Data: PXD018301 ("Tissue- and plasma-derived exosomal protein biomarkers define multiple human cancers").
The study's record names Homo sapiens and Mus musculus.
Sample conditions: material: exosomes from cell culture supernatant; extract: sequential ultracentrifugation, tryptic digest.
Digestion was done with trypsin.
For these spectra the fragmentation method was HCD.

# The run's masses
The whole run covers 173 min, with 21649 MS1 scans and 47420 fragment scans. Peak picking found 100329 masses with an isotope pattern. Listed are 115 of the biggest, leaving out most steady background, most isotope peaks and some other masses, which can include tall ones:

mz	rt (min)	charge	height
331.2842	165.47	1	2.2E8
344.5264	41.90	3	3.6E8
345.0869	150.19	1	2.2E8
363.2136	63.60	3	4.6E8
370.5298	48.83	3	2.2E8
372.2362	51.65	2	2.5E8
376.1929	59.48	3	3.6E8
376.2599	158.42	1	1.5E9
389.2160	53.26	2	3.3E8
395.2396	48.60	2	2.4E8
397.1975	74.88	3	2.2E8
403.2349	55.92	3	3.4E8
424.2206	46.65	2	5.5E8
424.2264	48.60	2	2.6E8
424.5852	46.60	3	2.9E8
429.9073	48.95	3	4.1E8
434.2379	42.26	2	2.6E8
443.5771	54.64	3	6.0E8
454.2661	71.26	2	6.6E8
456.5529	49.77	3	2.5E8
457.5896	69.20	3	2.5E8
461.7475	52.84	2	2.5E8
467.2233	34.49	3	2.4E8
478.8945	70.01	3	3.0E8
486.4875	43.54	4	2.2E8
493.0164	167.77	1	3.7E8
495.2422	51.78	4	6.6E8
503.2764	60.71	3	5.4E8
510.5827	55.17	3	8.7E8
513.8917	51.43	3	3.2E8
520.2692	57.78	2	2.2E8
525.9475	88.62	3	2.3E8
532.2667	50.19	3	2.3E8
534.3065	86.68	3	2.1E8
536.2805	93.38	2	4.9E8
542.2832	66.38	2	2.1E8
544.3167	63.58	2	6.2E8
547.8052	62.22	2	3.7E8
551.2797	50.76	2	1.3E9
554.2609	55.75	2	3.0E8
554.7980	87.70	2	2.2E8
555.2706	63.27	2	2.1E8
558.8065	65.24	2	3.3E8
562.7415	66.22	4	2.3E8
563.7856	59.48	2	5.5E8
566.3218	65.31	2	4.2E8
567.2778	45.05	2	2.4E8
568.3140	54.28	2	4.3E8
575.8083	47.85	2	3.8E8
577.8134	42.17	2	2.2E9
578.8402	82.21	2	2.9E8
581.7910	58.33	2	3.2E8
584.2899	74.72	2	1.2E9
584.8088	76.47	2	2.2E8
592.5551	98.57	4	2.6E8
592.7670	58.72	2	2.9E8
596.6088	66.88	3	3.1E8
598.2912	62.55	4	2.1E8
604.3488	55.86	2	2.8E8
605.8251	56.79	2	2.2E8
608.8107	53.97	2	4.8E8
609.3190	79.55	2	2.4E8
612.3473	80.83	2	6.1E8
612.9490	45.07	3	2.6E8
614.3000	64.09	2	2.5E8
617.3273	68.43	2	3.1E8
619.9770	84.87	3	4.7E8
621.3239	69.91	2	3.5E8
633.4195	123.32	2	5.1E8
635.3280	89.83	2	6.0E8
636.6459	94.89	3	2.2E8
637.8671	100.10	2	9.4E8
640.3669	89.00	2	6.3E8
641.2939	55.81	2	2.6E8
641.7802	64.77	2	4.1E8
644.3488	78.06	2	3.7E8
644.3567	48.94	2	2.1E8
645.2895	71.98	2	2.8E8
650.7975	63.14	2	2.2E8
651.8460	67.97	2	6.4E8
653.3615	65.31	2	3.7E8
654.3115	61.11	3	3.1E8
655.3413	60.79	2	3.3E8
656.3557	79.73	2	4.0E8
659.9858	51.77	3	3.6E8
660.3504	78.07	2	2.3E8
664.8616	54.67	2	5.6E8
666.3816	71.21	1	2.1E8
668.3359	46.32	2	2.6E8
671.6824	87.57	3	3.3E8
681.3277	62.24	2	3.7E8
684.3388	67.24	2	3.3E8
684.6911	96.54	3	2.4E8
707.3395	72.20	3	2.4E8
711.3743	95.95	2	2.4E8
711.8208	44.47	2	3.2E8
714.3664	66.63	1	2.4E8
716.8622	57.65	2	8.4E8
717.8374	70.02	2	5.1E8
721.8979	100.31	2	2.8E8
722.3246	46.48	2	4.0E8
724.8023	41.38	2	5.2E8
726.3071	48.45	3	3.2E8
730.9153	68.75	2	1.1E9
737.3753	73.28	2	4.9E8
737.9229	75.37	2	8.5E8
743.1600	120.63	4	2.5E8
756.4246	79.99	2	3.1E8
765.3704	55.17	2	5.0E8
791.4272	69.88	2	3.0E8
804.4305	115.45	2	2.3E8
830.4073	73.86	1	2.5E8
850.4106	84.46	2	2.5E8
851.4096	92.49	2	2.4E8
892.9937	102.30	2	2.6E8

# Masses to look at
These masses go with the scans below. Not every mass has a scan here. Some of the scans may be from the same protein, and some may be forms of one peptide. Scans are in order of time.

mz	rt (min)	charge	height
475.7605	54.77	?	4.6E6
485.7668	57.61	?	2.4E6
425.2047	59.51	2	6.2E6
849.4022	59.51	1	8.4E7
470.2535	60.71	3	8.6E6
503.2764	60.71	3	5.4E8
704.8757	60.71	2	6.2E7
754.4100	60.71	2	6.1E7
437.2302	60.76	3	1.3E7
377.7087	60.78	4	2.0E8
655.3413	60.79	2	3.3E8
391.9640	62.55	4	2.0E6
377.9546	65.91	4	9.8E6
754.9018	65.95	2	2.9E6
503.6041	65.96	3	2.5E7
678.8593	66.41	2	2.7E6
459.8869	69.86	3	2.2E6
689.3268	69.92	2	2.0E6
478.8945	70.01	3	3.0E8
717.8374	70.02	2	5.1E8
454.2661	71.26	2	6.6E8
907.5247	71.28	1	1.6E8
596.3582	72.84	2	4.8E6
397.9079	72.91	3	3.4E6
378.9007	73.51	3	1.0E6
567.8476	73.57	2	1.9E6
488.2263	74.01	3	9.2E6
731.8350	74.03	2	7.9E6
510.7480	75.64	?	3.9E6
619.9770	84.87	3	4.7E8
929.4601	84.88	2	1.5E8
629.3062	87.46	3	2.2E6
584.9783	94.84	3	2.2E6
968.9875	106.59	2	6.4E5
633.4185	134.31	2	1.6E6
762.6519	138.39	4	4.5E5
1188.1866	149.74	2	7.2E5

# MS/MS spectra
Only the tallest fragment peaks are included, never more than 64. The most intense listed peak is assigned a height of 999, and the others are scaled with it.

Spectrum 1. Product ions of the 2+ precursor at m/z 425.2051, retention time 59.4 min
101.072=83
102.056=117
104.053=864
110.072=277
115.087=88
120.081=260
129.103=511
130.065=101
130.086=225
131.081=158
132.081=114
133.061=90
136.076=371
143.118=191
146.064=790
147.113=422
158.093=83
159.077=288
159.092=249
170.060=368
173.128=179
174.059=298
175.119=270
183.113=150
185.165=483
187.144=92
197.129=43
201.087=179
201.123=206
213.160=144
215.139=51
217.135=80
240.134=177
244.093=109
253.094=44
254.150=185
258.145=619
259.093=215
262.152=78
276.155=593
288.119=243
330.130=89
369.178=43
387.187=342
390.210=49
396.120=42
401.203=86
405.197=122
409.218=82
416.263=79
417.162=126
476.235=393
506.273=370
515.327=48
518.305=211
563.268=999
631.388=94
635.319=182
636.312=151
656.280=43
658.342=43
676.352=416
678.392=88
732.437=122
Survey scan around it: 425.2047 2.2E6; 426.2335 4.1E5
Ranked matches:
* [+42.0106]-MLSAEEK, near certain, 99%
Protein: Hemoglobin fetal subunit beta (P02081, Bos taurus) (or a close relative), a common contaminant
Peaks accounted for: y5 at 563.268 | M immonium at 104.053 | a1 at 146.064 | y2-18 at 258.145 | y2 at 276.155 | y1-18 at 129.103 | y1 at 147.113 | y6 at 676.352 | y4 at 476.235 | y3-18 at 387.187 | b1 at 174.059 | int SA at 159.077 | int SAE at 288.119 | y1-17 at 130.086 | int EE at 259.093 | int LS at 201.123 | int LS-28 at 173.128 | int AE at 201.087 | int SA-28 at 131.081 | int LS-18 at 183.113 | int SAEE at 417.162 | y3 at 405.197 | E immonium at 102.056 | int AEE at 330.130 | int LSAE at 401.203 | y6-18 at 658.342

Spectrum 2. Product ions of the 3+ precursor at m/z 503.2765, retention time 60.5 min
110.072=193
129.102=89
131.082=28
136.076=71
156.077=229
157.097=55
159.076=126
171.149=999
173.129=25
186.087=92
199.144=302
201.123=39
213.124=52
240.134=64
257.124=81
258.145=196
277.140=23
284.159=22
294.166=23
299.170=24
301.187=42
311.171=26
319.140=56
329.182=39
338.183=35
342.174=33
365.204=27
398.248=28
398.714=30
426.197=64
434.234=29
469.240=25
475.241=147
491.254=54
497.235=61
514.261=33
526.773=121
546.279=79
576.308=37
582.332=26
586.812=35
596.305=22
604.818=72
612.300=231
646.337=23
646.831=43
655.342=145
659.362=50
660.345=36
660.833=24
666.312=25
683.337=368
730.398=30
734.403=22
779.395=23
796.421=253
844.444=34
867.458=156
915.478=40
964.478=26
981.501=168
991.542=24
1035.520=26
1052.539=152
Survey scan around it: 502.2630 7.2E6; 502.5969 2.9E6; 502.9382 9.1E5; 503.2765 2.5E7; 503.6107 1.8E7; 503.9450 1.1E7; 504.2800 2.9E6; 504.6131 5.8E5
Ranked matches:
* VVTGVANALAHRYH, near certain, 99%
Protein: Hemoglobin fetal subunit beta (P02081, Bos taurus) (or a close relative), a common contaminant
Peaks accounted for: a2 at 171.149 | y5 at 683.337 | b2 at 199.144 | y6 at 796.421 | y4 at 612.300 | y1 at 156.077 | int VTG at 258.145 | H immonium at 110.072 | y8 at 981.501 | y7 at 867.458 | y9 at 1052.539 | y3 at 475.241 | y12^2 at 655.342 | int TG at 159.076 | y9^2 at 526.773 | int AN at 186.087 | int GV-28 at 129.102 | int ANA at 257.124 | y11^2 at 604.818 | Y immonium at 136.076 | int VTG-18 at 240.134 | y2 at 319.140 | int GV at 157.097 | y8^2 at 491.254 | y12-17^2 at 646.831 | int VT at 201.123 | int TGVA at 329.182 | y10^2 at 576.308 | y5^2 at 342.174 | y6^2 at 398.714 | y7^2 at 434.234 | int TG-28 at 131.082 | int AHR at 365.204 | y8-17 at 964.478 | y9-17 at 1035.520 | y5-17 at 666.312 | int VT-28 at 173.129 | int NAL at 299.170 | y12-18^2 at 646.337 | y6-17 at 779.395 | int HR at 294.166 | y11-17^2 at 596.305

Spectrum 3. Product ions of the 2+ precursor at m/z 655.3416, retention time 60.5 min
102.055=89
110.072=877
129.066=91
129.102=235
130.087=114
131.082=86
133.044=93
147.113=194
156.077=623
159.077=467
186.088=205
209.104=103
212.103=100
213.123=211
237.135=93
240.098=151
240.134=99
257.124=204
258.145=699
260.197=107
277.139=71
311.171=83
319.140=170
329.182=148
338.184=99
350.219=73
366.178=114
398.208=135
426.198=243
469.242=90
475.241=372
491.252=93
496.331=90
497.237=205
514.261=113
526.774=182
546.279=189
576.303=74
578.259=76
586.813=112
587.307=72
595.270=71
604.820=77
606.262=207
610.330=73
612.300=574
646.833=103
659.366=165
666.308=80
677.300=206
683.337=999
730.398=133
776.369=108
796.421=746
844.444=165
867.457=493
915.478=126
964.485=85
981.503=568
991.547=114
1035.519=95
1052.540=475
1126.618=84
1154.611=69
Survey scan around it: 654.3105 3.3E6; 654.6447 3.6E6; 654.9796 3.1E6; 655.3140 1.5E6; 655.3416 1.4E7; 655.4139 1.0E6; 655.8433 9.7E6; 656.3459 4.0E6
Relative to scan 2, the neutral mass is about 198.14 Da lighter. Recurring here: that scan's y6, y7, y8, y8^2, y9, y9^2, y10^2 and y11^2.
Ranked matches:
* TGVANALAHRYH, near certain, 99%
Protein: Hemoglobin fetal subunit beta (P02081, Bos taurus) (or a close relative), a common contaminant
Peaks accounted for: y5 at 683.337 | H immonium at 110.072 | y6 at 796.421 | b3 at 258.145 | y1 at 156.077 | y4 at 612.300 | y8 at 981.503 | y7 at 867.457 | y9 at 1052.540 | b2 at 159.077 | y3 at 475.241 | b5-17 at 426.198 | b6-17 at 497.237 | int AN at 186.088 | int ANA at 257.124 | y9^2 at 526.774 | y2 at 319.140 | b4 at 329.182 | b10 at 991.547 | b6 at 514.261 | prec-17^2 at 646.833 | int AH at 209.104 | b3-18 at 240.134 | y9-17 at 1035.519 | y8^2 at 491.252 | a2 at 131.082 | y8-17 at 964.485 | a11 at 1126.618 | b4-18 at 311.171 | y5-17 at 666.308 | y11^2 at 604.820 | y10^2 at 576.303 | y4-17 at 595.270 | b11 at 1154.611

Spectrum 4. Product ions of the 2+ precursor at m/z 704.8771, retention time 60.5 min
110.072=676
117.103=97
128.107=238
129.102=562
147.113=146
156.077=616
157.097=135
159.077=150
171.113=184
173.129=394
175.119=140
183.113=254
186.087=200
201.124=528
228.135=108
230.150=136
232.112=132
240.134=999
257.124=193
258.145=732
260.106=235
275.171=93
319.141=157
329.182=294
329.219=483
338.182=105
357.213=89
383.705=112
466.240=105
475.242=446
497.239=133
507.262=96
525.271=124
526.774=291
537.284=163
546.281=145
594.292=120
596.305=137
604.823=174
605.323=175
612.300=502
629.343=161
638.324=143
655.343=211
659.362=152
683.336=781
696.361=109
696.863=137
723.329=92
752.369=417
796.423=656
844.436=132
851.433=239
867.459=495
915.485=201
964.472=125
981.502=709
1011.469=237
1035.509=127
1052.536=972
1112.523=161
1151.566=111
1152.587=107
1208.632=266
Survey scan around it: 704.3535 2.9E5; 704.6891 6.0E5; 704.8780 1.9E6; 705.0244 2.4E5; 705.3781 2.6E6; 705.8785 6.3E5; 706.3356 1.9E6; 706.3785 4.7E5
Against scan 2, the neutral mass is about 99.07 Da lighter. The two peak together, so the shorter may have broken off the longer in the ion source. Recurring here: scan 2's y5, y6, y7, y8, y9, y9^2, y11^2 and y12^2.
Ranked matches:
* VTGVANALAHRYH, near certain, 99%
Protein: Hemoglobin fetal subunit beta (P02081, Bos taurus) (or a close relative), a common contaminant
Peaks accounted for: b3-18 at 240.134 | y9 at 1052.536 | y5 at 683.336 | b3 at 258.145 | y8 at 981.502 | H immonium at 110.072 | y6 at 796.423 | y1 at 156.077 | int GV-28 at 129.102 | b2 at 201.124 | y4 at 612.300 | y7 at 867.459 | a4 at 329.219 | y3 at 475.242 | a2 at 173.129 | int TGVA at 329.182 | y9^2 at 526.774 | y11 at 1208.632 | b2-18 at 183.113 | y12^2 at 655.343 | int AN at 186.087 | int ANA at 257.124 | int VA at 171.113 | y11^2+i at 605.323 | y11^2 at 604.823 | y2 at 319.141 | int TG at 159.077 | b7-17 at 596.305 | prec-17^2+i at 696.863 | a3 at 230.150 | int GV at 157.097 | y9-17 at 1035.509 | y8-17 at 964.472 | b6-17 at 525.271 | y4-18 at 594.292 | prec-17^2 at 696.361 | int GVA at 228.135 | b4 at 357.213

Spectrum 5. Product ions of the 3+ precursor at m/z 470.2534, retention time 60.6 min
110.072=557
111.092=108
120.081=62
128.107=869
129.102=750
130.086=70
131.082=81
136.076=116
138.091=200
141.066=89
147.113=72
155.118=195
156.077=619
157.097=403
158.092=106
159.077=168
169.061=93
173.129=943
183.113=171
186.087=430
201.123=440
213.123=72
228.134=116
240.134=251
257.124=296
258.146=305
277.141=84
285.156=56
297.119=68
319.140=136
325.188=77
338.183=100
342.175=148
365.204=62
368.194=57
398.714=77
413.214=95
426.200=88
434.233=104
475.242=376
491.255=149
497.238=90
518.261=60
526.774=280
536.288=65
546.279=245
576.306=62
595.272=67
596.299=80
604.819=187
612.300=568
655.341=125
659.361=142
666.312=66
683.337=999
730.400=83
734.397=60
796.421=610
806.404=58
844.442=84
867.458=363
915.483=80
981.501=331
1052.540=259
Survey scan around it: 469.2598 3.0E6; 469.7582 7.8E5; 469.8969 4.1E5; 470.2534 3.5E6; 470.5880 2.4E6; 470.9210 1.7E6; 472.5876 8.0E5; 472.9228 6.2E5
The same neutral mass as scan 4, at another charge and at about the same time. The peaks in common include scan 4's y5, y6, y7, y8, y9, y9^2, y11^2 and y12^2.
Ranked matches:
* VTGVANALAHRYH, near certain, 99%
Protein: Hemoglobin fetal subunit beta (P02081, Bos taurus) (or a close relative), a common contaminant
Peaks accounted for: y5 at 683.337 | a2 at 173.129 | int GV-28 at 129.102 | y1 at 156.077 | y6 at 796.421 | y4 at 612.300 | H immonium at 110.072 | b2 at 201.123 | int AN at 186.087 | int GV at 157.097 | y3 at 475.242 | y7 at 867.458 | y8 at 981.501 | b3 at 258.146 | int ANA at 257.124 | y9^2 at 526.774 | y9 at 1052.540 | b3-18 at 240.134 | y11^2 at 604.819 | b2-18 at 183.113 | int TG at 159.077 | y8^2 at 491.255 | y5^2 at 342.175 | y2 at 319.140 | y12^2 at 655.341 | int GVA at 228.134 | Y immonium at 136.076 | int AN-28 at 158.092 | y7^2 at 434.233 | int TG-18 at 141.066 | int TG-28 at 131.082 | b7-17 at 596.299 | y6^2 at 398.714 | y4-17 at 595.272 | y5-17 at 666.312 | int AHR at 365.204 | y10^2 at 576.306 | y9-17^2 at 518.261 | int VAN at 285.156

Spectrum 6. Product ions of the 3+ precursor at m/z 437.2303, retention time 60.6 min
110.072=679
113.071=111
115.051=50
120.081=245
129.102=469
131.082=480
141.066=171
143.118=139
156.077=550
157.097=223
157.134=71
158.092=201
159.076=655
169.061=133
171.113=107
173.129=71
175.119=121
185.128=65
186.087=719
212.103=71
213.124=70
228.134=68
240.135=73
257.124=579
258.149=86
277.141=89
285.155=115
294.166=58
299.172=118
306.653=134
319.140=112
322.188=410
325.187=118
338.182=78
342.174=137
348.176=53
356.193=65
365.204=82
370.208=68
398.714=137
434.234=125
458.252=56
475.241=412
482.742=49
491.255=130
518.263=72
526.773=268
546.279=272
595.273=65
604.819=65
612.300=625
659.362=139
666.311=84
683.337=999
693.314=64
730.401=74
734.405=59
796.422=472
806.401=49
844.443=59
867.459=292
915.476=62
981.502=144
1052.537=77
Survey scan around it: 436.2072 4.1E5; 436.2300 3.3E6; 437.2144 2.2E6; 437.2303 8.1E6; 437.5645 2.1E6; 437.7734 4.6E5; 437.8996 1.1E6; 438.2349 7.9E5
Same neutral mass as scan 3, in a different charge state and at about the same time. Recurring here: scan 3's y5, y6, y7, y8, y8^2, y9, y9^2 and y11^2.
Ranked matches:
* TGVANALAHRYH, near certain, 99%
Protein: Hemoglobin fetal subunit beta (P02081, Bos taurus) (or a close relative), a common contaminant
Peaks accounted for: y5 at 683.337 | int AN at 186.087 | H immonium at 110.072 | b2 at 159.076 | y4 at 612.300 | int ANA at 257.124 | y1 at 156.077 | a2 at 131.082 | y6 at 796.422 | int GV-28 at 129.102 | y3 at 475.241 | int LAH at 322.188 | y7 at 867.459 | y9^2 at 526.773 | int GV at 157.097 | int AN-28 at 158.092 | b2-18 at 141.066 | y8 at 981.502 | int VA-28 at 143.118 | y6^2 at 398.714 | y5^2 at 342.174 | y4^2 at 306.653 | y8^2 at 491.255 | y7^2 at 434.234 | int NAL at 299.172 | int VAN at 285.155 | y2 at 319.140 | int VA at 171.113 | y5-17 at 666.311 | int AHR at 365.204 | y9 at 1052.537 | b3-18 at 240.135 | y9-17^2 at 518.263 | int AL-28 at 157.134 | int ANAL at 370.208 | int GVA at 228.134 | int AL at 185.128 | int VANA at 356.193 | y4-17 at 595.273 | y11^2 at 604.819 | int HR at 294.166 | y8-17^2 at 482.742

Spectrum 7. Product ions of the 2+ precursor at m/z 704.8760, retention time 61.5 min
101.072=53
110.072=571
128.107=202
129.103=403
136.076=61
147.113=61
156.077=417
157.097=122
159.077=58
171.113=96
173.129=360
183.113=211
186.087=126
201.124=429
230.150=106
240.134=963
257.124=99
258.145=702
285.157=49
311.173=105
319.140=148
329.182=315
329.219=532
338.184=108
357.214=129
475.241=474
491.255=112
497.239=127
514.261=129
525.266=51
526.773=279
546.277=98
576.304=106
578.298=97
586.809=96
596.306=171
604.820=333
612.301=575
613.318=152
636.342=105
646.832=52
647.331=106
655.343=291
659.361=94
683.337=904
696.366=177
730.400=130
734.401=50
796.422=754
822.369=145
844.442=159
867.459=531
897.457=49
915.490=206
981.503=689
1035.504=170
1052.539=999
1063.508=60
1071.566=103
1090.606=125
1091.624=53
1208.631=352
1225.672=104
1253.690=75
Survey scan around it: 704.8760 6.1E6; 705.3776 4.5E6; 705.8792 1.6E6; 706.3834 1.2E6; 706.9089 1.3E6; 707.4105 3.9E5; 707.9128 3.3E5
The same neutral mass as scan 5, in a different charge state. The peaks in common include that scan's y7, y8, y8^2, y9, y9^2, y10^2, y11^2 and y12^2.
Ranked matches:
* VTGVANALAHRYH, near certain, 99%
Protein: Hemoglobin fetal subunit beta (P02081, Bos taurus) (or a close relative), a common contaminant
Peaks accounted for: y9 at 1052.539 | b3-18 at 240.134 | y5 at 683.337 | y6 at 796.422 | b3 at 258.145 | y8 at 981.503 | y4 at 612.301 | H immonium at 110.072 | a4 at 329.219 | y7 at 867.459 | y3 at 475.241 | b2 at 201.124 | y1 at 156.077 | int GV-28 at 129.103 | a2 at 173.129 | y11 at 1208.631 | y11^2 at 604.820 | int TGVA at 329.182 | y12^2 at 655.343 | y9^2 at 526.773 | b2-18 at 183.113 | prec-17^2 at 696.366 | b7-17 at 596.306 | y9-17 at 1035.504 | y2 at 319.140 | b4 at 357.214 | int AN at 186.087 | b11 at 1090.606 | int GV at 157.097 | y8^2 at 491.255 | a3 at 230.150 | y10^2 at 576.304 | int ANA at 257.124 | int VA at 171.113 | Y immonium at 136.076 | int TG at 159.077 | y12-17^2 at 646.832 | b6-17 at 525.266 | int VAN at 285.157

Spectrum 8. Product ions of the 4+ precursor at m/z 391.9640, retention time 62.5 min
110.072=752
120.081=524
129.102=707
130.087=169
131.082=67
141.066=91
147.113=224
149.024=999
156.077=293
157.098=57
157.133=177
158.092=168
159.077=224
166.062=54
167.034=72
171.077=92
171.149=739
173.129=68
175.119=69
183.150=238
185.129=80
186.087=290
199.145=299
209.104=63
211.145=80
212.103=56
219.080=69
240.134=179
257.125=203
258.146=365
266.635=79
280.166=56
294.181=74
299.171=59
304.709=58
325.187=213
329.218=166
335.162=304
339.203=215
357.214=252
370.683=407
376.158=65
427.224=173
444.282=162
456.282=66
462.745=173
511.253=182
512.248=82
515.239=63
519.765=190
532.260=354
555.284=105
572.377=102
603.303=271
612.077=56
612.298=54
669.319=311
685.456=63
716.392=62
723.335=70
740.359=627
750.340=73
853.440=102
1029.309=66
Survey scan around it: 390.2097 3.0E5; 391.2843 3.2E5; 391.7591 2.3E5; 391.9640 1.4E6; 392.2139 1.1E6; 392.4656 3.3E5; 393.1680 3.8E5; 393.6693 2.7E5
Relative to scan 2, this peptide measures about 57.02 Da heavier. Recurring here: that scan's b2. Shifted by that mass, divided by the ion's charge: scan 2's y2 to 376.158, y3 to 532.260, y4 to 669.319, y5 to 740.359, y5^2 to 370.683.
Ranked matches:
* VVTGVANALAHRYH[+57.0215], toss-up, 55%
Protein: Hemoglobin fetal subunit beta (P02081, Bos taurus) (or a close relative), a common contaminant, if the peptide is right
Peaks accounted for: H immonium at 110.072 | a2 at 171.149 | int GV-28 at 129.102 | y5 at 740.359 | y5^2 at 370.683 | int VTG at 258.146 | y3 at 532.260 | y4 at 669.319 | y4^2 at 335.162 | b2 at 199.145 | int AN at 186.087 | b4 at 357.214 | int TG at 159.077 | b4-18 at 339.203 | int ANA at 257.125 | y8^2 at 519.765 | y8-17^2 at 511.253 | int VTG-18 at 240.134 | int AL-28 at 157.133 | y7^2 at 462.745 | y6^2 at 427.224 | int AN-28 at 158.092 | a4 at 329.218 | y9^2 at 555.284 | y6 at 853.440 | int TG-18 at 141.066 | int AL at 185.129 | y3^2 at 266.635 | y5-17 at 723.335 | int TG-28 at 131.082 | b5 at 456.282 | y2 at 376.158 | int AH at 209.104 | y3-17 at 515.239 | int NAL at 299.171 | int GV at 157.098

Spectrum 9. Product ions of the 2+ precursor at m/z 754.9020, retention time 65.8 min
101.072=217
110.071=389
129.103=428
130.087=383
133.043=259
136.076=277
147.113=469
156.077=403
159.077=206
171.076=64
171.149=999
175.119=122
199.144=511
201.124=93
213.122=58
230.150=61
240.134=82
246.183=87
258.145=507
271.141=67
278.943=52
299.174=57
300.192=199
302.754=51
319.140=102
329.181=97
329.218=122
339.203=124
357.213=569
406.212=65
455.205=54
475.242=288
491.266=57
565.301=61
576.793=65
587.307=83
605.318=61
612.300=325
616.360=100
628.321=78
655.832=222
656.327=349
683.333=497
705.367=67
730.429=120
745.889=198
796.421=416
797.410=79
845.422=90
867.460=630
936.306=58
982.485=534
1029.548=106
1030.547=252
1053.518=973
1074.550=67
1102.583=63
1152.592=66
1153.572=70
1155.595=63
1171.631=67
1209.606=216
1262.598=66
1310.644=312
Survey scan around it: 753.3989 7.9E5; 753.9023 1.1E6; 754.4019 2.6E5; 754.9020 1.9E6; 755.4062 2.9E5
Against scan 2, this peptide measures about 0.98 Da heavier. The peaks in common include scan 2's b2, y1, y2, y3, y4, y5, y6 and y7. Shifted by that mass, divided by the ion's charge: scan 2's y8 to 982.485, y9 to 1053.518, y10^2 to 576.793, y12^2 to 655.832.
Ranked matches:
* VVTGVAN[+0.9840]ALAHRYH, near certain, 99%
Protein: Hemoglobin fetal subunit beta (P02081, Bos taurus) (or a close relative), a common contaminant
Peaks accounted for: a2 at 171.149 | y9 at 1053.518 | y7 at 867.460 | b4 at 357.213 | y8 at 982.485 | b2 at 199.144 | int VTG at 258.145 | y5 at 683.333 | y6 at 796.421 | y1 at 156.077 | H immonium at 110.071 | y4 at 612.300 | y12 at 1310.644 | y3 at 475.242 | Y immonium at 136.076 | y12^2 at 655.832 | y11 at 1209.606 | int TG at 159.077 | b3 at 300.192 | prec-18^2 at 745.889 | b4-18 at 339.203 | a4 at 329.218 | y2 at 319.140 | int TGVA at 329.181 | int VT at 201.124 | int VTG-18 at 240.134 | y13^2 at 705.367 | y10 at 1152.592 | y10^2 at 576.793

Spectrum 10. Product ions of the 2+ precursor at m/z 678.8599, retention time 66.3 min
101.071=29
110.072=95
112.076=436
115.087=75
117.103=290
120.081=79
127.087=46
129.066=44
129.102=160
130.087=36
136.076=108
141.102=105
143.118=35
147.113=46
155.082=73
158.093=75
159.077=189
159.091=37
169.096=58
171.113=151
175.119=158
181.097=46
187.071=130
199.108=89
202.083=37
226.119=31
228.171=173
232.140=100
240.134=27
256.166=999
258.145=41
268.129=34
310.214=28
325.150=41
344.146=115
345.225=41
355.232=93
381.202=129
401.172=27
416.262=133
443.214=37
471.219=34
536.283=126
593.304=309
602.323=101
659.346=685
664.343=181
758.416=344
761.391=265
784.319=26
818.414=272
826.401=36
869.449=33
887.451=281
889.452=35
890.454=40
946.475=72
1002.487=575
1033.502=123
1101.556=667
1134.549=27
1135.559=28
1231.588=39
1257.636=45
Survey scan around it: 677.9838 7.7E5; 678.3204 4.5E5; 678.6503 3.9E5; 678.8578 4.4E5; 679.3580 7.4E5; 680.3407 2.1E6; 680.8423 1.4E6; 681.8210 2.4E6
Ranked matches:
* VK[+27.9949]VDEVGGEALGR, likely, 80%
* [+27.9949]-VKVDEVGGEALGR, long shot, 5%
Protein: Hemoglobin fetal subunit beta (P02081, Bos taurus) (or a close relative), a common contaminant
Peaks accounted for, assuming the first: b2 at 256.166 | y7 at 659.346 | y11 at 1101.556 | y10 at 1002.487 | y8 at 758.416 | y9 at 887.451 | int GE-28 at 159.077 | a2 at 228.171 | y1 at 175.119 | int LG at 171.113 | y4 at 416.262 | int GE at 187.071 | int VDE at 344.146 | y6 at 602.323 | y2 at 232.140 | b3 at 355.232 | y1-17 at 158.093 | y12 at 1257.636 | y3 at 345.225 | int VDEV at 443.214 | int LG-28 at 143.118 | y9-18 at 869.449

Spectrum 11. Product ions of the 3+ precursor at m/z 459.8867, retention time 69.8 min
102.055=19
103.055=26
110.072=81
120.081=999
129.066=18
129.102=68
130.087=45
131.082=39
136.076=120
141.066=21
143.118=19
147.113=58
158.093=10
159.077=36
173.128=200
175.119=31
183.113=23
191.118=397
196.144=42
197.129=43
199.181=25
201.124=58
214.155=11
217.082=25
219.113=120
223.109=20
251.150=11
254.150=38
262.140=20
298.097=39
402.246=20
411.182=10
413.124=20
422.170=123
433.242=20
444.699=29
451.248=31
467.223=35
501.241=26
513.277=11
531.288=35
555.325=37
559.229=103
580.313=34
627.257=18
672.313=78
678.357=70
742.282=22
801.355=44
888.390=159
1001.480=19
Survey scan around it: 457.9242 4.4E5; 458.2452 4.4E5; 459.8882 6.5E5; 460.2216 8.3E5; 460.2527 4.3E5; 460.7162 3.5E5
Ranked matches:
* AFASLSELHC[+57.0215]DK, near certain, 99%
Protein: Hemoglobin fetal subunit beta (P02081, Bos taurus) (or a close relative), a common contaminant
Peaks accounted for: F immonium at 120.081 | a2 at 191.118 | int SL-28 at 173.128 | y7 at 888.390 | y3 at 422.170 | b2 at 219.113 | y4 at 559.229 | H immonium at 110.072 | y5 at 672.313 | y1-18 at 129.102 | int SL at 201.124 | y1 at 147.113 | y1-17 at 130.087 | y6 at 801.355 | int AS-28 at 131.082 | int HC[+57.0215] at 298.097 | int AS at 159.077 | int SELH at 467.223 | y7^2 at 444.699 | y8^2 at 501.241 | int SE at 217.082 | int SL-18 at 183.113 | int AS-18 at 141.066 | int HC[+57.0215]D at 413.124 | y2 at 262.140 | E immonium at 102.055 | y8 at 1001.480 | int LH at 251.150 | int LHC[+57.0215] at 411.182

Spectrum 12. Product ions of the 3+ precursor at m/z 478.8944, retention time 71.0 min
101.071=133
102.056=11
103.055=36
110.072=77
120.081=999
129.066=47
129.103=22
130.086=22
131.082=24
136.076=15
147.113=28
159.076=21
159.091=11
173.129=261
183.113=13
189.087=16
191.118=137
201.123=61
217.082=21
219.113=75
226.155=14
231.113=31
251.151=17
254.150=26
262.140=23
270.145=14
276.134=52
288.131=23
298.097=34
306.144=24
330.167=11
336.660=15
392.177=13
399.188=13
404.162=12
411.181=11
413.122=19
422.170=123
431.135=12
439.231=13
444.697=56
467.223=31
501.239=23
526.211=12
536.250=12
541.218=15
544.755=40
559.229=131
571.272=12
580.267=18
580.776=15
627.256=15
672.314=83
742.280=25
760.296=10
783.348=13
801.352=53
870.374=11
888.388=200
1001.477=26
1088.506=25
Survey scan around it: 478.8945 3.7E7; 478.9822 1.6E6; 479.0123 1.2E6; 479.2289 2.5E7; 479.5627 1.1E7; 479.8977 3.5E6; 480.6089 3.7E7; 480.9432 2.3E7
Against scan 11, the neutral mass is about 57.02 Da heavier. Shared peaks include that scan's y3, y4, y5, y6, y7, y7^2, y8 and y8^2. Moved by the same mass: scan 11's b2 to 276.134 (b3 here).
Ranked matches:
* GAFASLSELHC[+57.0215]DK, near certain, 99%
Protein: Hemoglobin fetal subunit beta (P02081, Bos taurus) (or a close relative), a common contaminant
Peaks accounted for: F immonium at 120.081 | int SL-28 at 173.129 | y7 at 888.388 | int AF-28 at 191.118 | a2 at 101.071 | y4 at 559.229 | y3 at 422.170 | y5 at 672.314 | H immonium at 110.072 | int AF at 219.113 | int SL at 201.123 | y7^2 at 444.697 | y6 at 801.352 | b3 at 276.134 | b2 at 129.066 | y9^2 at 544.755 | int HC[+57.0215] at 298.097 | int SELH at 467.223 | y1 at 147.113 | y8 at 1001.477 | y9 at 1088.506 | int AS-28 at 131.082 | int FAS at 306.144 | y8^2 at 501.239 | y2 at 262.140 | y1-17 at 130.086 | y1-18 at 129.103 | int SE at 217.082 | int AS at 159.076 | int HC[+57.0215]D at 413.122 | int LH at 251.151 | int SE-28 at 189.087 | y5^2 at 336.660 | y4-18 at 541.218 | y6-18^2 at 392.177 | y6-18 at 783.348 | int SL-18 at 183.113 | y10-18^2 at 571.272 | y3-18 at 404.162 | int LHC[+57.0215]D at 526.211 | int LSE at 330.167 | int LHC[+57.0215] at 411.181 | E immonium at 102.056 | y7-18 at 870.374

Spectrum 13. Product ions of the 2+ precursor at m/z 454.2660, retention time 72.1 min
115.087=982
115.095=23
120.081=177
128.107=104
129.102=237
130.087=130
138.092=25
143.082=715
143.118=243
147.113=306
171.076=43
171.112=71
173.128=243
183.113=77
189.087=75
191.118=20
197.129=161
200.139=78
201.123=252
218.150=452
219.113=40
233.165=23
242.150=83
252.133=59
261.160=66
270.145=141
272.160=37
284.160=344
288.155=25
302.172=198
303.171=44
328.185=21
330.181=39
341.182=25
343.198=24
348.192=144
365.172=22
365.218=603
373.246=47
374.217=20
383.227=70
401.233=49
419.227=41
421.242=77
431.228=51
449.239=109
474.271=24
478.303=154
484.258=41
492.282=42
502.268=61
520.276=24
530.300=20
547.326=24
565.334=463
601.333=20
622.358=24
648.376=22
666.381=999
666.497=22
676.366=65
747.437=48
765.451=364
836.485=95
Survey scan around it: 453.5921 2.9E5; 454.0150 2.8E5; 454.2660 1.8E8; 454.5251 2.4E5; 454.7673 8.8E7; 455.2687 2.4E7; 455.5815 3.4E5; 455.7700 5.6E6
Ranked matches:
* AAVTSLFAK, near certain, 99%
Protein: Hemoglobin fetal subunit beta (P02081, Bos taurus) (or a close relative), a common contaminant
Peaks accounted for: y6 at 666.381 | a2 at 115.087 | b2 at 143.082 | y3 at 365.218 | y5 at 565.334 | y2 at 218.150 | y7 at 765.451 | int TSL-18 at 284.160 | y1 at 147.113 | y2-17 at 201.123 | int AV-28 at 143.118 | y1-18 at 129.102 | int TSL at 302.172 | F immonium at 120.081 | y4 at 478.303 | y3-17 at 348.192 | int VTS-18 at 270.145 | y1-17 at 130.087 | int TSLF at 449.239 | y8 at 836.485 | b3 at 242.150 | y2-18 at 200.139 | int TS at 189.087 | int AV at 171.112 | y7^2 at 383.227 | int LF at 261.160 | y7-18 at 747.437 | int TS-18 at 171.076 | int SLFA at 419.227 | int FA at 219.113 | int AVT at 272.160 | int VTS at 288.155 | b4 at 343.198 | y5-18 at 547.326 | int LF-28 at 233.165 | y6-18 at 648.376 | int FA-28 at 191.118

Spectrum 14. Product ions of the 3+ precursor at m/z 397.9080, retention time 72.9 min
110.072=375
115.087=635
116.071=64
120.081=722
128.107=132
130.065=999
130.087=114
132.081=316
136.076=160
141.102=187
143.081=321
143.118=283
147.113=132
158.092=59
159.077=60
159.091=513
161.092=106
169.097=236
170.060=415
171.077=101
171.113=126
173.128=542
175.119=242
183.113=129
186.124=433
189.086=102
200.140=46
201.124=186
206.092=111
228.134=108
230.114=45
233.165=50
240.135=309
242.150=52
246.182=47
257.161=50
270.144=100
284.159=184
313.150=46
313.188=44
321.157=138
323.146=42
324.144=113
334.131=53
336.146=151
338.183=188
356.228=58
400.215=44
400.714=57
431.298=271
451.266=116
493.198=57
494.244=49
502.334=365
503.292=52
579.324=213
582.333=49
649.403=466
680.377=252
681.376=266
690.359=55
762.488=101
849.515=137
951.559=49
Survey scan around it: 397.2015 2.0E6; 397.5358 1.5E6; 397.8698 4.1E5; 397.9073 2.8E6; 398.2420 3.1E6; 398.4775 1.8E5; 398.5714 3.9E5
Against scan 13, the neutral mass is about 284.18 Da heavier. Recurring here: that scan's b2, b3 and y1. Shifted by that mass: that scan's y2 to 502.334 (y4 here), y3 to 649.403 (y5 here), y4 to 762.488 (y6 here), y5 to 849.515 (y7 here).
Ranked matches:
* AAVTSLFAK[+57.0215]VK, very likely, 90%
Protein: Hemoglobin fetal subunit beta (P02081, Bos taurus) (or a close relative), a common contaminant
Peaks accounted for: F immonium at 120.081 | a2 at 115.087 | y5 at 649.403 | y4 at 502.334 | b2 at 143.081 | y3 at 431.298 | y7 at 849.515 | y1 at 147.113 | y1-17 at 130.087 | y6 at 762.488 | int AK[+57.0215]V at 356.228 | b3 at 242.150 | y2 at 246.182

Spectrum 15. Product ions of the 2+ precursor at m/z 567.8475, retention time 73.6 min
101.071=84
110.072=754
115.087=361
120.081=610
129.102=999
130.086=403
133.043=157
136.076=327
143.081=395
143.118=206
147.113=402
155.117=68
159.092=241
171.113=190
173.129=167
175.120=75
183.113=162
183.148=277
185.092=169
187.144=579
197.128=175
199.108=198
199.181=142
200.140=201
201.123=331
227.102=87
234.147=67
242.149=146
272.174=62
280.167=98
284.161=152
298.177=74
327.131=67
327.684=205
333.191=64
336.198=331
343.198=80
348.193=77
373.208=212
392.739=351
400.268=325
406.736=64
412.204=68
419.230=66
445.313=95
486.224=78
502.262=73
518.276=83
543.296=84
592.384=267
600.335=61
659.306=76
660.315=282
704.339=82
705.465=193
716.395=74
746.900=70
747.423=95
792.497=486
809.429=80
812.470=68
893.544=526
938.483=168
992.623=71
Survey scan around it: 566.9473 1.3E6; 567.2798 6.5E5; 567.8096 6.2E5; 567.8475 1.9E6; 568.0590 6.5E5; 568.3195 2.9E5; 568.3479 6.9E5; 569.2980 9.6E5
Against scan 14, the neutral mass is about 57.02 Da lighter. Shared peaks include scan 14's b2, b3 and y1. Shifted by that mass: scan 14's y4 to 445.313, y5 to 592.384, y6 to 705.465, y7 to 792.497.
Ranked matches:
* AAVTSLFAKVK, near certain, 99%
Protein: Hemoglobin fetal subunit beta (P02081, Bos taurus) (or a close relative), a common contaminant
Peaks accounted for: y1-18 at 129.102 | F immonium at 120.081 | y8 at 893.544 | y7 at 792.497 | y1-17 at 130.086 | y1 at 147.113 | b2 at 143.081 | a2 at 115.087 | y5 at 592.384 | y6 at 705.465 | b3 at 242.149 | y4 at 445.313 | b4 at 343.198 | int SLF at 348.193 | int SLFA at 419.230

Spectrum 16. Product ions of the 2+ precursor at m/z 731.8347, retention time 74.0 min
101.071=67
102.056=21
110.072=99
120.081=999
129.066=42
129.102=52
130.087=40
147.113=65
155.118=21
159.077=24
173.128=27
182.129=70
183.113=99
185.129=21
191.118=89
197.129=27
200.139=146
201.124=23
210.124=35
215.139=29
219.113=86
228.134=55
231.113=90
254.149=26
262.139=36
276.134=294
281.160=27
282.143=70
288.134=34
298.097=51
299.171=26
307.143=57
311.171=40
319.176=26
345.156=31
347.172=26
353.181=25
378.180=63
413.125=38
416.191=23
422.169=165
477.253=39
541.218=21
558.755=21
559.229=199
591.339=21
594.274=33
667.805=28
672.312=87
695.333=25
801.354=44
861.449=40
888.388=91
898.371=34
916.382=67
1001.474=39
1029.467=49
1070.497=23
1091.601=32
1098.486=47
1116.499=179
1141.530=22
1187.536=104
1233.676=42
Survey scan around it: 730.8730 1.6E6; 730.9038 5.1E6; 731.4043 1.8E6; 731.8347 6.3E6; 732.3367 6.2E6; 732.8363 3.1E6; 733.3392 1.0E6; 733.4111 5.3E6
Against scan 12, the neutral mass is about 27.99 Da heavier. The peaks in common include scan 12's b2, b3, y1, y2, y3, y4, y5 and y6. Moved by the same mass, divided by the ion's charge: scan 12's y7 to 916.382, y8 to 1029.467, y9 to 1116.499, y9^2 to 558.755.
Ranked matches:
* GAFASLS[+27.9949]ELHC[+57.0215]DK, very likely, 90%
Protein: Hemoglobin fetal subunit beta (P02081, Bos taurus) (or a close relative), a common contaminant
Peaks accounted for: F immonium at 120.081 | b3 at 276.134 | y4 at 559.229 | y9 at 1116.499 | y3 at 422.169 | y10 at 1187.536 | H immonium at 110.072 | int SL-18 at 183.113 | int AF-28 at 191.118 | y5 at 672.312 | int AF at 219.113 | y7 at 916.382 | a2 at 101.071 | y1 at 147.113 | y1-18 at 129.102 | int HC[+57.0215] at 298.097 | y8 at 1029.467 | y9-18 at 1098.486 | y6 at 801.354 | b2 at 129.066 | y1-17 at 130.087 | int HC[+57.0215]D at 413.125 | y2 at 262.139 | y7-18 at 898.371 | y10^2 at 594.274 | y11^2 at 667.805 | int SL-28 at 173.128 | a4 at 319.176 | b4 at 347.172 | int AS at 159.077 | b5-18 at 416.191 | int SL at 201.124 | y4-18 at 541.218 | E immonium at 102.056 | y9^2 at 558.755

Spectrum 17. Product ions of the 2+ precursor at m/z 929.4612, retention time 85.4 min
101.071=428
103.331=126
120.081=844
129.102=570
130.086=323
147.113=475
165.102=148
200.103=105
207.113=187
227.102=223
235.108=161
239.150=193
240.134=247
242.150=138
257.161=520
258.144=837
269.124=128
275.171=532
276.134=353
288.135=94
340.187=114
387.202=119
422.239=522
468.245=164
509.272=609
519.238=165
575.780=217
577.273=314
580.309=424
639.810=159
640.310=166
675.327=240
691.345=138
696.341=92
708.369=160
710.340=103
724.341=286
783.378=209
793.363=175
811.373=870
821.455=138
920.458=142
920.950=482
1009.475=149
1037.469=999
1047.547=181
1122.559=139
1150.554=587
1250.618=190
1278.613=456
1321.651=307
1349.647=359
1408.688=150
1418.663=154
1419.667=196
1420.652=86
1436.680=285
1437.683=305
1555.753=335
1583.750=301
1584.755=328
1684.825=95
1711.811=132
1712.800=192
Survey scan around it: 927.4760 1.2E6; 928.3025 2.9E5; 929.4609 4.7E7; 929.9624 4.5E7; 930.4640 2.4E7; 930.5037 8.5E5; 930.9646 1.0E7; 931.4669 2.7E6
Ranked matches:
* RFGSEFSPELQASFQK, near certain, 99%
Protein: Hemoglobin fetal subunit beta (P02081, Bos taurus) (or a close relative), a common contaminant
Peaks accounted for: b9 at 1037.469 | b7 at 811.373 | F immonium at 120.081 | y2-17 at 258.144 | y4 at 509.272 | b10 at 1150.554 | y1-18 at 129.102 | y2 at 275.171 | y3 at 422.239 | y2-18 at 257.161 | prec-17^2 at 920.950 | y1 at 147.113 | b11 at 1278.613 | Q immonium at 101.071 | y5 at 580.309 | b12 at 1349.647 | int FQ at 276.134 | a14 at 1555.753 | b14+i at 1584.755 | y1-17 at 130.086 | b5 at 577.273 | a12 at 1321.651 | b13+i at 1437.683 | b14 at 1583.750 | b6 at 724.341 | b13 at 1436.680 | b12^2 at 675.327 | int PE at 227.102 | b10^2 at 575.780 | b14-18^2 at 783.378 | b13-18+i at 1419.667 | b15+i at 1712.800 | a11 at 1250.618 | int FS-28 at 207.113 | y9 at 1047.547 | b7-18 at 793.363 | b11^2+i at 640.310 | b9^2 at 519.238 | int PELQ at 468.245 | int FS at 235.108 | y6 at 708.369 | b11^2 at 639.810 | b13-18 at 1418.663 | a13 at 1408.688 | a9 at 1009.475 | prec-18^2 at 920.458 | a10 at 1122.559 | y7 at 821.455 | y6-17 at 691.345 | int LQ at 242.150 | b15 at 1711.811 | int PEL at 340.187 | int QA at 200.103

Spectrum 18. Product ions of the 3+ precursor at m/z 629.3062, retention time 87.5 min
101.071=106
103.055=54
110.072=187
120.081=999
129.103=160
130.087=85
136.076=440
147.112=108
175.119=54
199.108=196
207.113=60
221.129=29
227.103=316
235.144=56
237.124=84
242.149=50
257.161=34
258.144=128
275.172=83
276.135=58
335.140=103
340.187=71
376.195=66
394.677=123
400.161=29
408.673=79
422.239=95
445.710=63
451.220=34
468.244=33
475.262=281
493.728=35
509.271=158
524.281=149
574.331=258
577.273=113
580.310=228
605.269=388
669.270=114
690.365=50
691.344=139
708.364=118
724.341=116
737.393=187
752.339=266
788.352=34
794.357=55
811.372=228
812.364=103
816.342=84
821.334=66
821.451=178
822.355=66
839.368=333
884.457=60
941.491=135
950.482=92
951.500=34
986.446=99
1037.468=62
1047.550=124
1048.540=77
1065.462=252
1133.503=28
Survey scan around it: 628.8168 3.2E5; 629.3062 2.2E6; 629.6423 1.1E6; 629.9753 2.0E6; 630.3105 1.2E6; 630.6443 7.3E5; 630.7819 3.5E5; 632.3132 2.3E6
Ranked matches:
* RFGS[+27.9949]EFSPELQASFQK, toss-up, 40%
* [+27.9949]-RFGSEFSPELQASFQK, long shot, 30%
* RFGSEFS[+27.9949]PELQASFQK, long shot, 10%
Protein: Hemoglobin fetal subunit beta (P02081, Bos taurus) (or a close relative), a common contaminant
Peaks accounted for, assuming the first: F immonium at 120.081 | b5 at 605.269 | b7 at 839.368 | int PE at 227.103 | b6 at 752.339 | b9 at 1065.462 | a7 at 811.372 | y5 at 580.310 | int PE-28 at 199.108 | y7 at 821.451 | y1-18 at 129.103 | y4 at 509.271 | y9^2 at 524.281 | y6-17 at 691.344 | y2-17 at 258.144 | y9 at 1047.550 | y6 at 708.364 | a6 at 724.341 | a5 at 577.273 | y1 at 147.112 | Q immonium at 101.071 | y3 at 422.239 | y8 at 950.482 | y1-17 at 130.087 | y2 at 275.172 | int PEL at 340.187 | a9 at 1037.468 | int FQ at 276.135 | y6-18 at 690.365 | int LQ at 242.149 | y2-18 at 257.161 | int PELQ at 468.244

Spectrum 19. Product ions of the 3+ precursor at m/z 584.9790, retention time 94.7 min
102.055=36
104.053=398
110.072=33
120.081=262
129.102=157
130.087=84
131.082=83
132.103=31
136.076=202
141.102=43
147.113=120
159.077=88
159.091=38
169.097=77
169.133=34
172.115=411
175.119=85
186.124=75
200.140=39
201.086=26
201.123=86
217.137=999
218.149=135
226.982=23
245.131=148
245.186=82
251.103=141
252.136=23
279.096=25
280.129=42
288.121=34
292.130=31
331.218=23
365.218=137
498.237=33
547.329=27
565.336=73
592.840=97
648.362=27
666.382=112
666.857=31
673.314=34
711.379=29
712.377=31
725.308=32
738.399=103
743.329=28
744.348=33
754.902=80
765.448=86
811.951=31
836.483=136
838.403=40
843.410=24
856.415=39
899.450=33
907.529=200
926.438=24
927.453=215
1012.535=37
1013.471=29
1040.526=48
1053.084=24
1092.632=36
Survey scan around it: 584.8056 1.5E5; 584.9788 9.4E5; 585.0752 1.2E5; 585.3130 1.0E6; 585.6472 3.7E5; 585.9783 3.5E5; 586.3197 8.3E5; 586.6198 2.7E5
Compared with scan 13, this peptide measures about 845.40 Da heavier. Recurring here: scan 13's y1, y2, y3, y5, y6, y7 and y8.
Ranked matches:
* MLSAEEK[+57.0215]AAVTSLFAK, toss-up, 60%
* MLSAEE[+57.0215]KAAVTSLFAK, long shot, 10%
* MLSAE[+57.0215]EKAAVTSLFAK, long shot, 5%
Protein: Hemoglobin fetal subunit beta (P02081, Bos taurus) (or a close relative), a common contaminant, if the peptide is right
Peaks accounted for, assuming the first: a2 at 217.137 | M immonium at 104.053 | F immonium at 120.081 | y9 at 907.529 | y1-18 at 129.102 | b2 at 245.131 | y3 at 365.218 | y8 at 836.483 | y2 at 218.149 | y1 at 147.113 | y6 at 666.382 | int SA at 159.077 | y2-17 at 201.123 | y7 at 765.448 | y1-17 at 130.087 | int SA-28 at 131.082 | y14^2 at 754.902 | y5 at 565.336 | y2-18 at 200.140 | y10 at 1092.632 | E immonium at 102.055 | int SAE at 288.121 | y12-18^2 at 666.857 | y13^2 at 711.379 | y6-18 at 648.362 | y5-18 at 547.329 | int AE at 201.086

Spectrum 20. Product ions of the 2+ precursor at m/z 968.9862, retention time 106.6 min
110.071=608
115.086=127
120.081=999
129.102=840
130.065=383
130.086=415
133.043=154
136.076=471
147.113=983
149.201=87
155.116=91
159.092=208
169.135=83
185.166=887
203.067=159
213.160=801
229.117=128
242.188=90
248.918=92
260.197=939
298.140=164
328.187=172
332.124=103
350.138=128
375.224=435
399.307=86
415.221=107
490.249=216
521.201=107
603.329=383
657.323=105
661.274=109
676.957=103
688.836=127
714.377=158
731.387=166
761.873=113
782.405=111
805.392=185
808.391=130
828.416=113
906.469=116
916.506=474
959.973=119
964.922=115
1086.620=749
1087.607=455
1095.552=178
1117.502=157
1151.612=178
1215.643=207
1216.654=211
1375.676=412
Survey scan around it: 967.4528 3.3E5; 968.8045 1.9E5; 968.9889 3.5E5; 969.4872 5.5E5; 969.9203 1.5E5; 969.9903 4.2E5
Ranked matches:
* VLDSFC[+57.0215]EGLK[+57.0215]QLDDLK, very likely, 90%
Protein: Hemoglobin fetal subunit beta (P02081, Bos taurus) (or a close relative), a common contaminant
Peaks accounted for: F immonium at 120.081 | y1 at 147.113 | y2 at 260.197 | a2 at 185.166 | y1-18 at 129.102 | b2 at 213.160 | y9 at 1086.620 | y7 at 916.506 | y3 at 375.224 | y1-17 at 130.086 | y11 at 1375.676 | y5 at 603.329 | y4 at 490.249 | y10+i at 1216.654 | y10 at 1215.643 | y13^2 at 805.392 | b3 at 328.187 | y6 at 731.387 | int DS at 203.067 | y6-17 at 714.377 | C(cam) immonium at 133.043 | int LD at 229.117 | prec-18^2 at 959.973 | y12^2 at 761.873 | b4 at 415.221 | y2-18 at 242.188

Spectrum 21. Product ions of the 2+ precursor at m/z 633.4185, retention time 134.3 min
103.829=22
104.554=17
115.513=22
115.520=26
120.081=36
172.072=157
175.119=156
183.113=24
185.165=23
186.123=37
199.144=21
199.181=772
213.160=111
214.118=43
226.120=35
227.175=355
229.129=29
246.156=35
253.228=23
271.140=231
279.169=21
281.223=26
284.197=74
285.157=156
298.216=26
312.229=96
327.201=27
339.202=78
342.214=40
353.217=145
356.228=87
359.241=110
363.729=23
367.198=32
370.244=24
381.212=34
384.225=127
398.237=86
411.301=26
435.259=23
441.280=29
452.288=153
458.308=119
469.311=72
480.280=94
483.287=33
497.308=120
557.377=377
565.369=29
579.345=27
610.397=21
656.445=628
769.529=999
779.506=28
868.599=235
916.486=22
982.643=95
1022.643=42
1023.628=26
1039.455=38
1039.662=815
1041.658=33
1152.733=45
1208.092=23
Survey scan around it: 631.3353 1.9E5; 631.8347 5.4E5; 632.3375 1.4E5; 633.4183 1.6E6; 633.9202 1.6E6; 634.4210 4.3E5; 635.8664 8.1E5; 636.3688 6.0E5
Ranked matches:
* LLGNVLVVVLAR, near certain, 99%
Protein: Hemoglobin fetal subunit beta (P02081, Bos taurus) (or a close relative), a common contaminant
Peaks accounted for: y7 at 769.529 | y10 at 1039.662 | a2 at 199.181 | y6 at 656.445 | y5 at 557.377 | b2 at 227.175 | y8 at 868.599 | int GNV at 271.140 | int GN at 172.072 | int LGN at 285.157 | y1 at 175.119 | int LGNV at 384.225 | b5 at 497.308 | y4 at 458.308 | int VL at 213.160 | y3 at 359.241 | int VLV at 312.229 | y9 at 982.643 | b5-17 at 480.280 | b4 at 398.237 | b3 at 284.197 | a5 at 469.311 | int NV at 214.118 | y10-17 at 1022.643 | y3-17 at 342.214 | int NV-28 at 186.123 | y2 at 246.156 | b4-17 at 381.212 | y4-17 at 441.280 | y2-17 at 229.129 | int NVL at 327.201 | a4 at 370.244 | int VL-28 at 185.165 | int VV at 199.144 | b6 at 610.397

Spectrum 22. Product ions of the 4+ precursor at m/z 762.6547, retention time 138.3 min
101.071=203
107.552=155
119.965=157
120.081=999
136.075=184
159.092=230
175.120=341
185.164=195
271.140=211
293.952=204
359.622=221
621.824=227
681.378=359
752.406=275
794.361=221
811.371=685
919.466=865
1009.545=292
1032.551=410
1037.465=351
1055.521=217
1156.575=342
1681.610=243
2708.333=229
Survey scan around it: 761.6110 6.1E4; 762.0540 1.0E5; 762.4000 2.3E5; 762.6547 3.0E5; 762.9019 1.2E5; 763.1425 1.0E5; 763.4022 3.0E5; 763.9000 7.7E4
Ranked matches:
* RFGSEFSPELQASFQKVVTGVANALAHR via the M+1 peak, toss-up, 60%
Protein: Hemoglobin fetal subunit beta (P02081, Bos taurus) (or a close relative), a common contaminant, if the peptide is right
Peaks accounted for: F immonium at 120.081 | b7 at 811.371 | y6 at 681.378 | b9 at 1037.465 | y1 at 175.120 | y10 at 1009.545 | y7 at 752.406 | b7-17 at 794.361 | Q immonium at 101.071

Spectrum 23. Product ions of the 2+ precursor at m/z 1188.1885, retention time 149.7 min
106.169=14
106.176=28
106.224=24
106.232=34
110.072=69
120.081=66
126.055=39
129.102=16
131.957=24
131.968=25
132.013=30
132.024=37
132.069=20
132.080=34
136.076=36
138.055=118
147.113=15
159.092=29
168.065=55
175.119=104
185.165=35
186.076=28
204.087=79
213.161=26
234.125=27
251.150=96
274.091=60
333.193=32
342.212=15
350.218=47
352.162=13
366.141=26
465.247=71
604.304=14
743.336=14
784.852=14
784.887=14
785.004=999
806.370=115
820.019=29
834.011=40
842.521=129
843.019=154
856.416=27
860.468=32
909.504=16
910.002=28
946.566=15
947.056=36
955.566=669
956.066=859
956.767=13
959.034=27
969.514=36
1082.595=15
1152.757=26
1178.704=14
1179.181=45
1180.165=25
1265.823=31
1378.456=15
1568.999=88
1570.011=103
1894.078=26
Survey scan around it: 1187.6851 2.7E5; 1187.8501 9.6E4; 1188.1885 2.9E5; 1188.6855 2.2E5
Ranked matches:
* LHVDPEN[+0.9840]FRLLGNVLVVVLAR via the M+1 peak, likely, 70%
Protein: Hemoglobin fetal subunit beta (P02081, Bos taurus) (or a close relative), a common contaminant, if the peptide is right
Peaks accounted for: y14^2 at 785.004 | y17^2+i at 956.066 | y17^2 at 955.566 | y15^2+i at 843.019 | y15^2 at 842.521 | b7 at 806.370 | y1 at 175.119 | y14+i at 1570.011 | b2 at 251.150 | y14 at 1568.999 | b4 at 465.247 | H immonium at 110.072 | F immonium at 120.081 | b3 at 350.218 | prec-17^2 at 1179.181 | y15-17^2 at 834.011 | y17-17^2 at 947.056 | int VL-28 at 185.165 | y12 at 1265.823 | b16^2+i at 910.002 | b17^2 at 959.034 | int VL at 213.161 | y11 at 1152.757 | b16^2 at 909.504 | y3-17 at 342.212 | y17-18^2 at 946.566 | int HVD at 352.162

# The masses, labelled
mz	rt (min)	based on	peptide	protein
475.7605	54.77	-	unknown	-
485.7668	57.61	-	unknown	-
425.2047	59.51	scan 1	[+42.0106]-MLSAEEK	Hemoglobin fetal subunit beta (P02081) of Bos taurus (or a close relative), a contaminant
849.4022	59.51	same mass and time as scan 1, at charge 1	[+42.0106]-MLSAEEK	Hemoglobin fetal subunit beta (P02081) of Bos taurus (or a close relative), a contaminant
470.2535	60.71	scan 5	VTGVANALAHRYH	Hemoglobin fetal subunit beta (P02081) of Bos taurus (or a close relative), a contaminant
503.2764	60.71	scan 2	VVTGVANALAHRYH	Hemoglobin fetal subunit beta (P02081) of Bos taurus (or a close relative), a contaminant
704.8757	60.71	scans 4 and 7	VTGVANALAHRYH	Hemoglobin fetal subunit beta (P02081) of Bos taurus (or a close relative), a contaminant
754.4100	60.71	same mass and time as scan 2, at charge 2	VVTGVANALAHRYH	Hemoglobin fetal subunit beta (P02081) of Bos taurus (or a close relative), a contaminant
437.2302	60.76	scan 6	TGVANALAHRYH	Hemoglobin fetal subunit beta (P02081) of Bos taurus (or a close relative), a contaminant
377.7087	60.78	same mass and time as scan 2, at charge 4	VVTGVANALAHRYH	Hemoglobin fetal subunit beta (P02081) of Bos taurus (or a close relative), a contaminant
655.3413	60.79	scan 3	TGVANALAHRYH	Hemoglobin fetal subunit beta (P02081) of Bos taurus (or a close relative), a contaminant
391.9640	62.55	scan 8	VVTGVANALAHRYH[+57.0215] (uncertain)	Hemoglobin fetal subunit beta (P02081) of Bos taurus (or a close relative), a contaminant, if the peptide is right
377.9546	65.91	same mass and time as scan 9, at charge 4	VVTGVAN[+0.9840]ALAHRYH	Hemoglobin fetal subunit beta (P02081) of Bos taurus (or a close relative), a contaminant
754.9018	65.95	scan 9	VVTGVAN[+0.9840]ALAHRYH	Hemoglobin fetal subunit beta (P02081) of Bos taurus (or a close relative), a contaminant
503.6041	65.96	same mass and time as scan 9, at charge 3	VVTGVAN[+0.9840]ALAHRYH	Hemoglobin fetal subunit beta (P02081) of Bos taurus (or a close relative), a contaminant
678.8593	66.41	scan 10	VK[+27.9949]VDEVGGEALGR (site uncertain)	Hemoglobin fetal subunit beta (P02081) of Bos taurus (or a close relative), a contaminant
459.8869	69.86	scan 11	AFASLSELHC[+57.0215]DK	Hemoglobin fetal subunit beta (P02081) of Bos taurus (or a close relative), a contaminant
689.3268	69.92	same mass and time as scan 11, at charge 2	AFASLSELHC[+57.0215]DK	Hemoglobin fetal subunit beta (P02081) of Bos taurus (or a close relative), a contaminant
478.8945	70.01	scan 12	GAFASLSELHC[+57.0215]DK	Hemoglobin fetal subunit beta (P02081) of Bos taurus (or a close relative), a contaminant
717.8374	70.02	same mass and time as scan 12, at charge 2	GAFASLSELHC[+57.0215]DK	Hemoglobin fetal subunit beta (P02081) of Bos taurus (or a close relative), a contaminant
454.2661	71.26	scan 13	AAVTSLFAK	Hemoglobin fetal subunit beta (P02081) of Bos taurus (or a close relative), a contaminant
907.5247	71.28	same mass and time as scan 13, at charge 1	AAVTSLFAK	Hemoglobin fetal subunit beta (P02081) of Bos taurus (or a close relative), a contaminant
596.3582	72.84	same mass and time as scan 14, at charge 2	AAVTSLFAK[+57.0215]VK	Hemoglobin fetal subunit beta (P02081) of Bos taurus (or a close relative), a contaminant
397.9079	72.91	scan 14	AAVTSLFAK[+57.0215]VK	Hemoglobin fetal subunit beta (P02081) of Bos taurus (or a close relative), a contaminant
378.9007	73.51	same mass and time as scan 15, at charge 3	AAVTSLFAKVK	Hemoglobin fetal subunit beta (P02081) of Bos taurus (or a close relative), a contaminant
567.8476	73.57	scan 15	AAVTSLFAKVK	Hemoglobin fetal subunit beta (P02081) of Bos taurus (or a close relative), a contaminant
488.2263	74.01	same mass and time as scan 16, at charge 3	GAFASLS[+27.9949]ELHC[+57.0215]DK	Hemoglobin fetal subunit beta (P02081) of Bos taurus (or a close relative), a contaminant
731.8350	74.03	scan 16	GAFASLS[+27.9949]ELHC[+57.0215]DK	Hemoglobin fetal subunit beta (P02081) of Bos taurus (or a close relative), a contaminant
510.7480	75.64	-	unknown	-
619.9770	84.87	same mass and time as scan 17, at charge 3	RFGSEFSPELQASFQK	Hemoglobin fetal subunit beta (P02081) of Bos taurus (or a close relative), a contaminant
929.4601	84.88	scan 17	RFGSEFSPELQASFQK	Hemoglobin fetal subunit beta (P02081) of Bos taurus (or a close relative), a contaminant
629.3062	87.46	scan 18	RFGS[+27.9949]EFSPELQASFQK (site uncertain)	Hemoglobin fetal subunit beta (P02081) of Bos taurus (or a close relative), a contaminant
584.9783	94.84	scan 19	MLSAEEK[+57.0215]AAVTSLFAK (uncertain)	Hemoglobin fetal subunit beta (P02081) of Bos taurus (or a close relative), a contaminant, if the peptide is right
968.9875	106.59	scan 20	VLDSFC[+57.0215]EGLK[+57.0215]QLDDLK	Hemoglobin fetal subunit beta (P02081) of Bos taurus (or a close relative), a contaminant
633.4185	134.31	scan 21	LLGNVLVVVLAR	Hemoglobin fetal subunit beta (P02081) of Bos taurus (or a close relative), a contaminant
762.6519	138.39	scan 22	RFGSEFSPELQASFQKVVTGVANALAHR via the M+1 peak (uncertain)	Hemoglobin fetal subunit beta (P02081) of Bos taurus (or a close relative), a contaminant, if the peptide is right
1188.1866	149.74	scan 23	LHVDPEN[+0.9840]FRLLGNVLVVVLAR via the M+1 peak (uncertain)	Hemoglobin fetal subunit beta (P02081) of Bos taurus (or a close relative), a contaminant, if the peptide is right

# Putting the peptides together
- Scans 1, 2, 3, 4, 5, 6, 7, 9, 10, 11, 12, 13, 14, 15, 16, 17, 18, 20 and 21: 12 peptides of Hemoglobin fetal subunit beta (P02081, Bos taurus), a common contaminant. These scans cover residues 1-29, 66-94 and 104-145 of its 145 residues. Scans 8, 19, 22 and 23 may belong here too.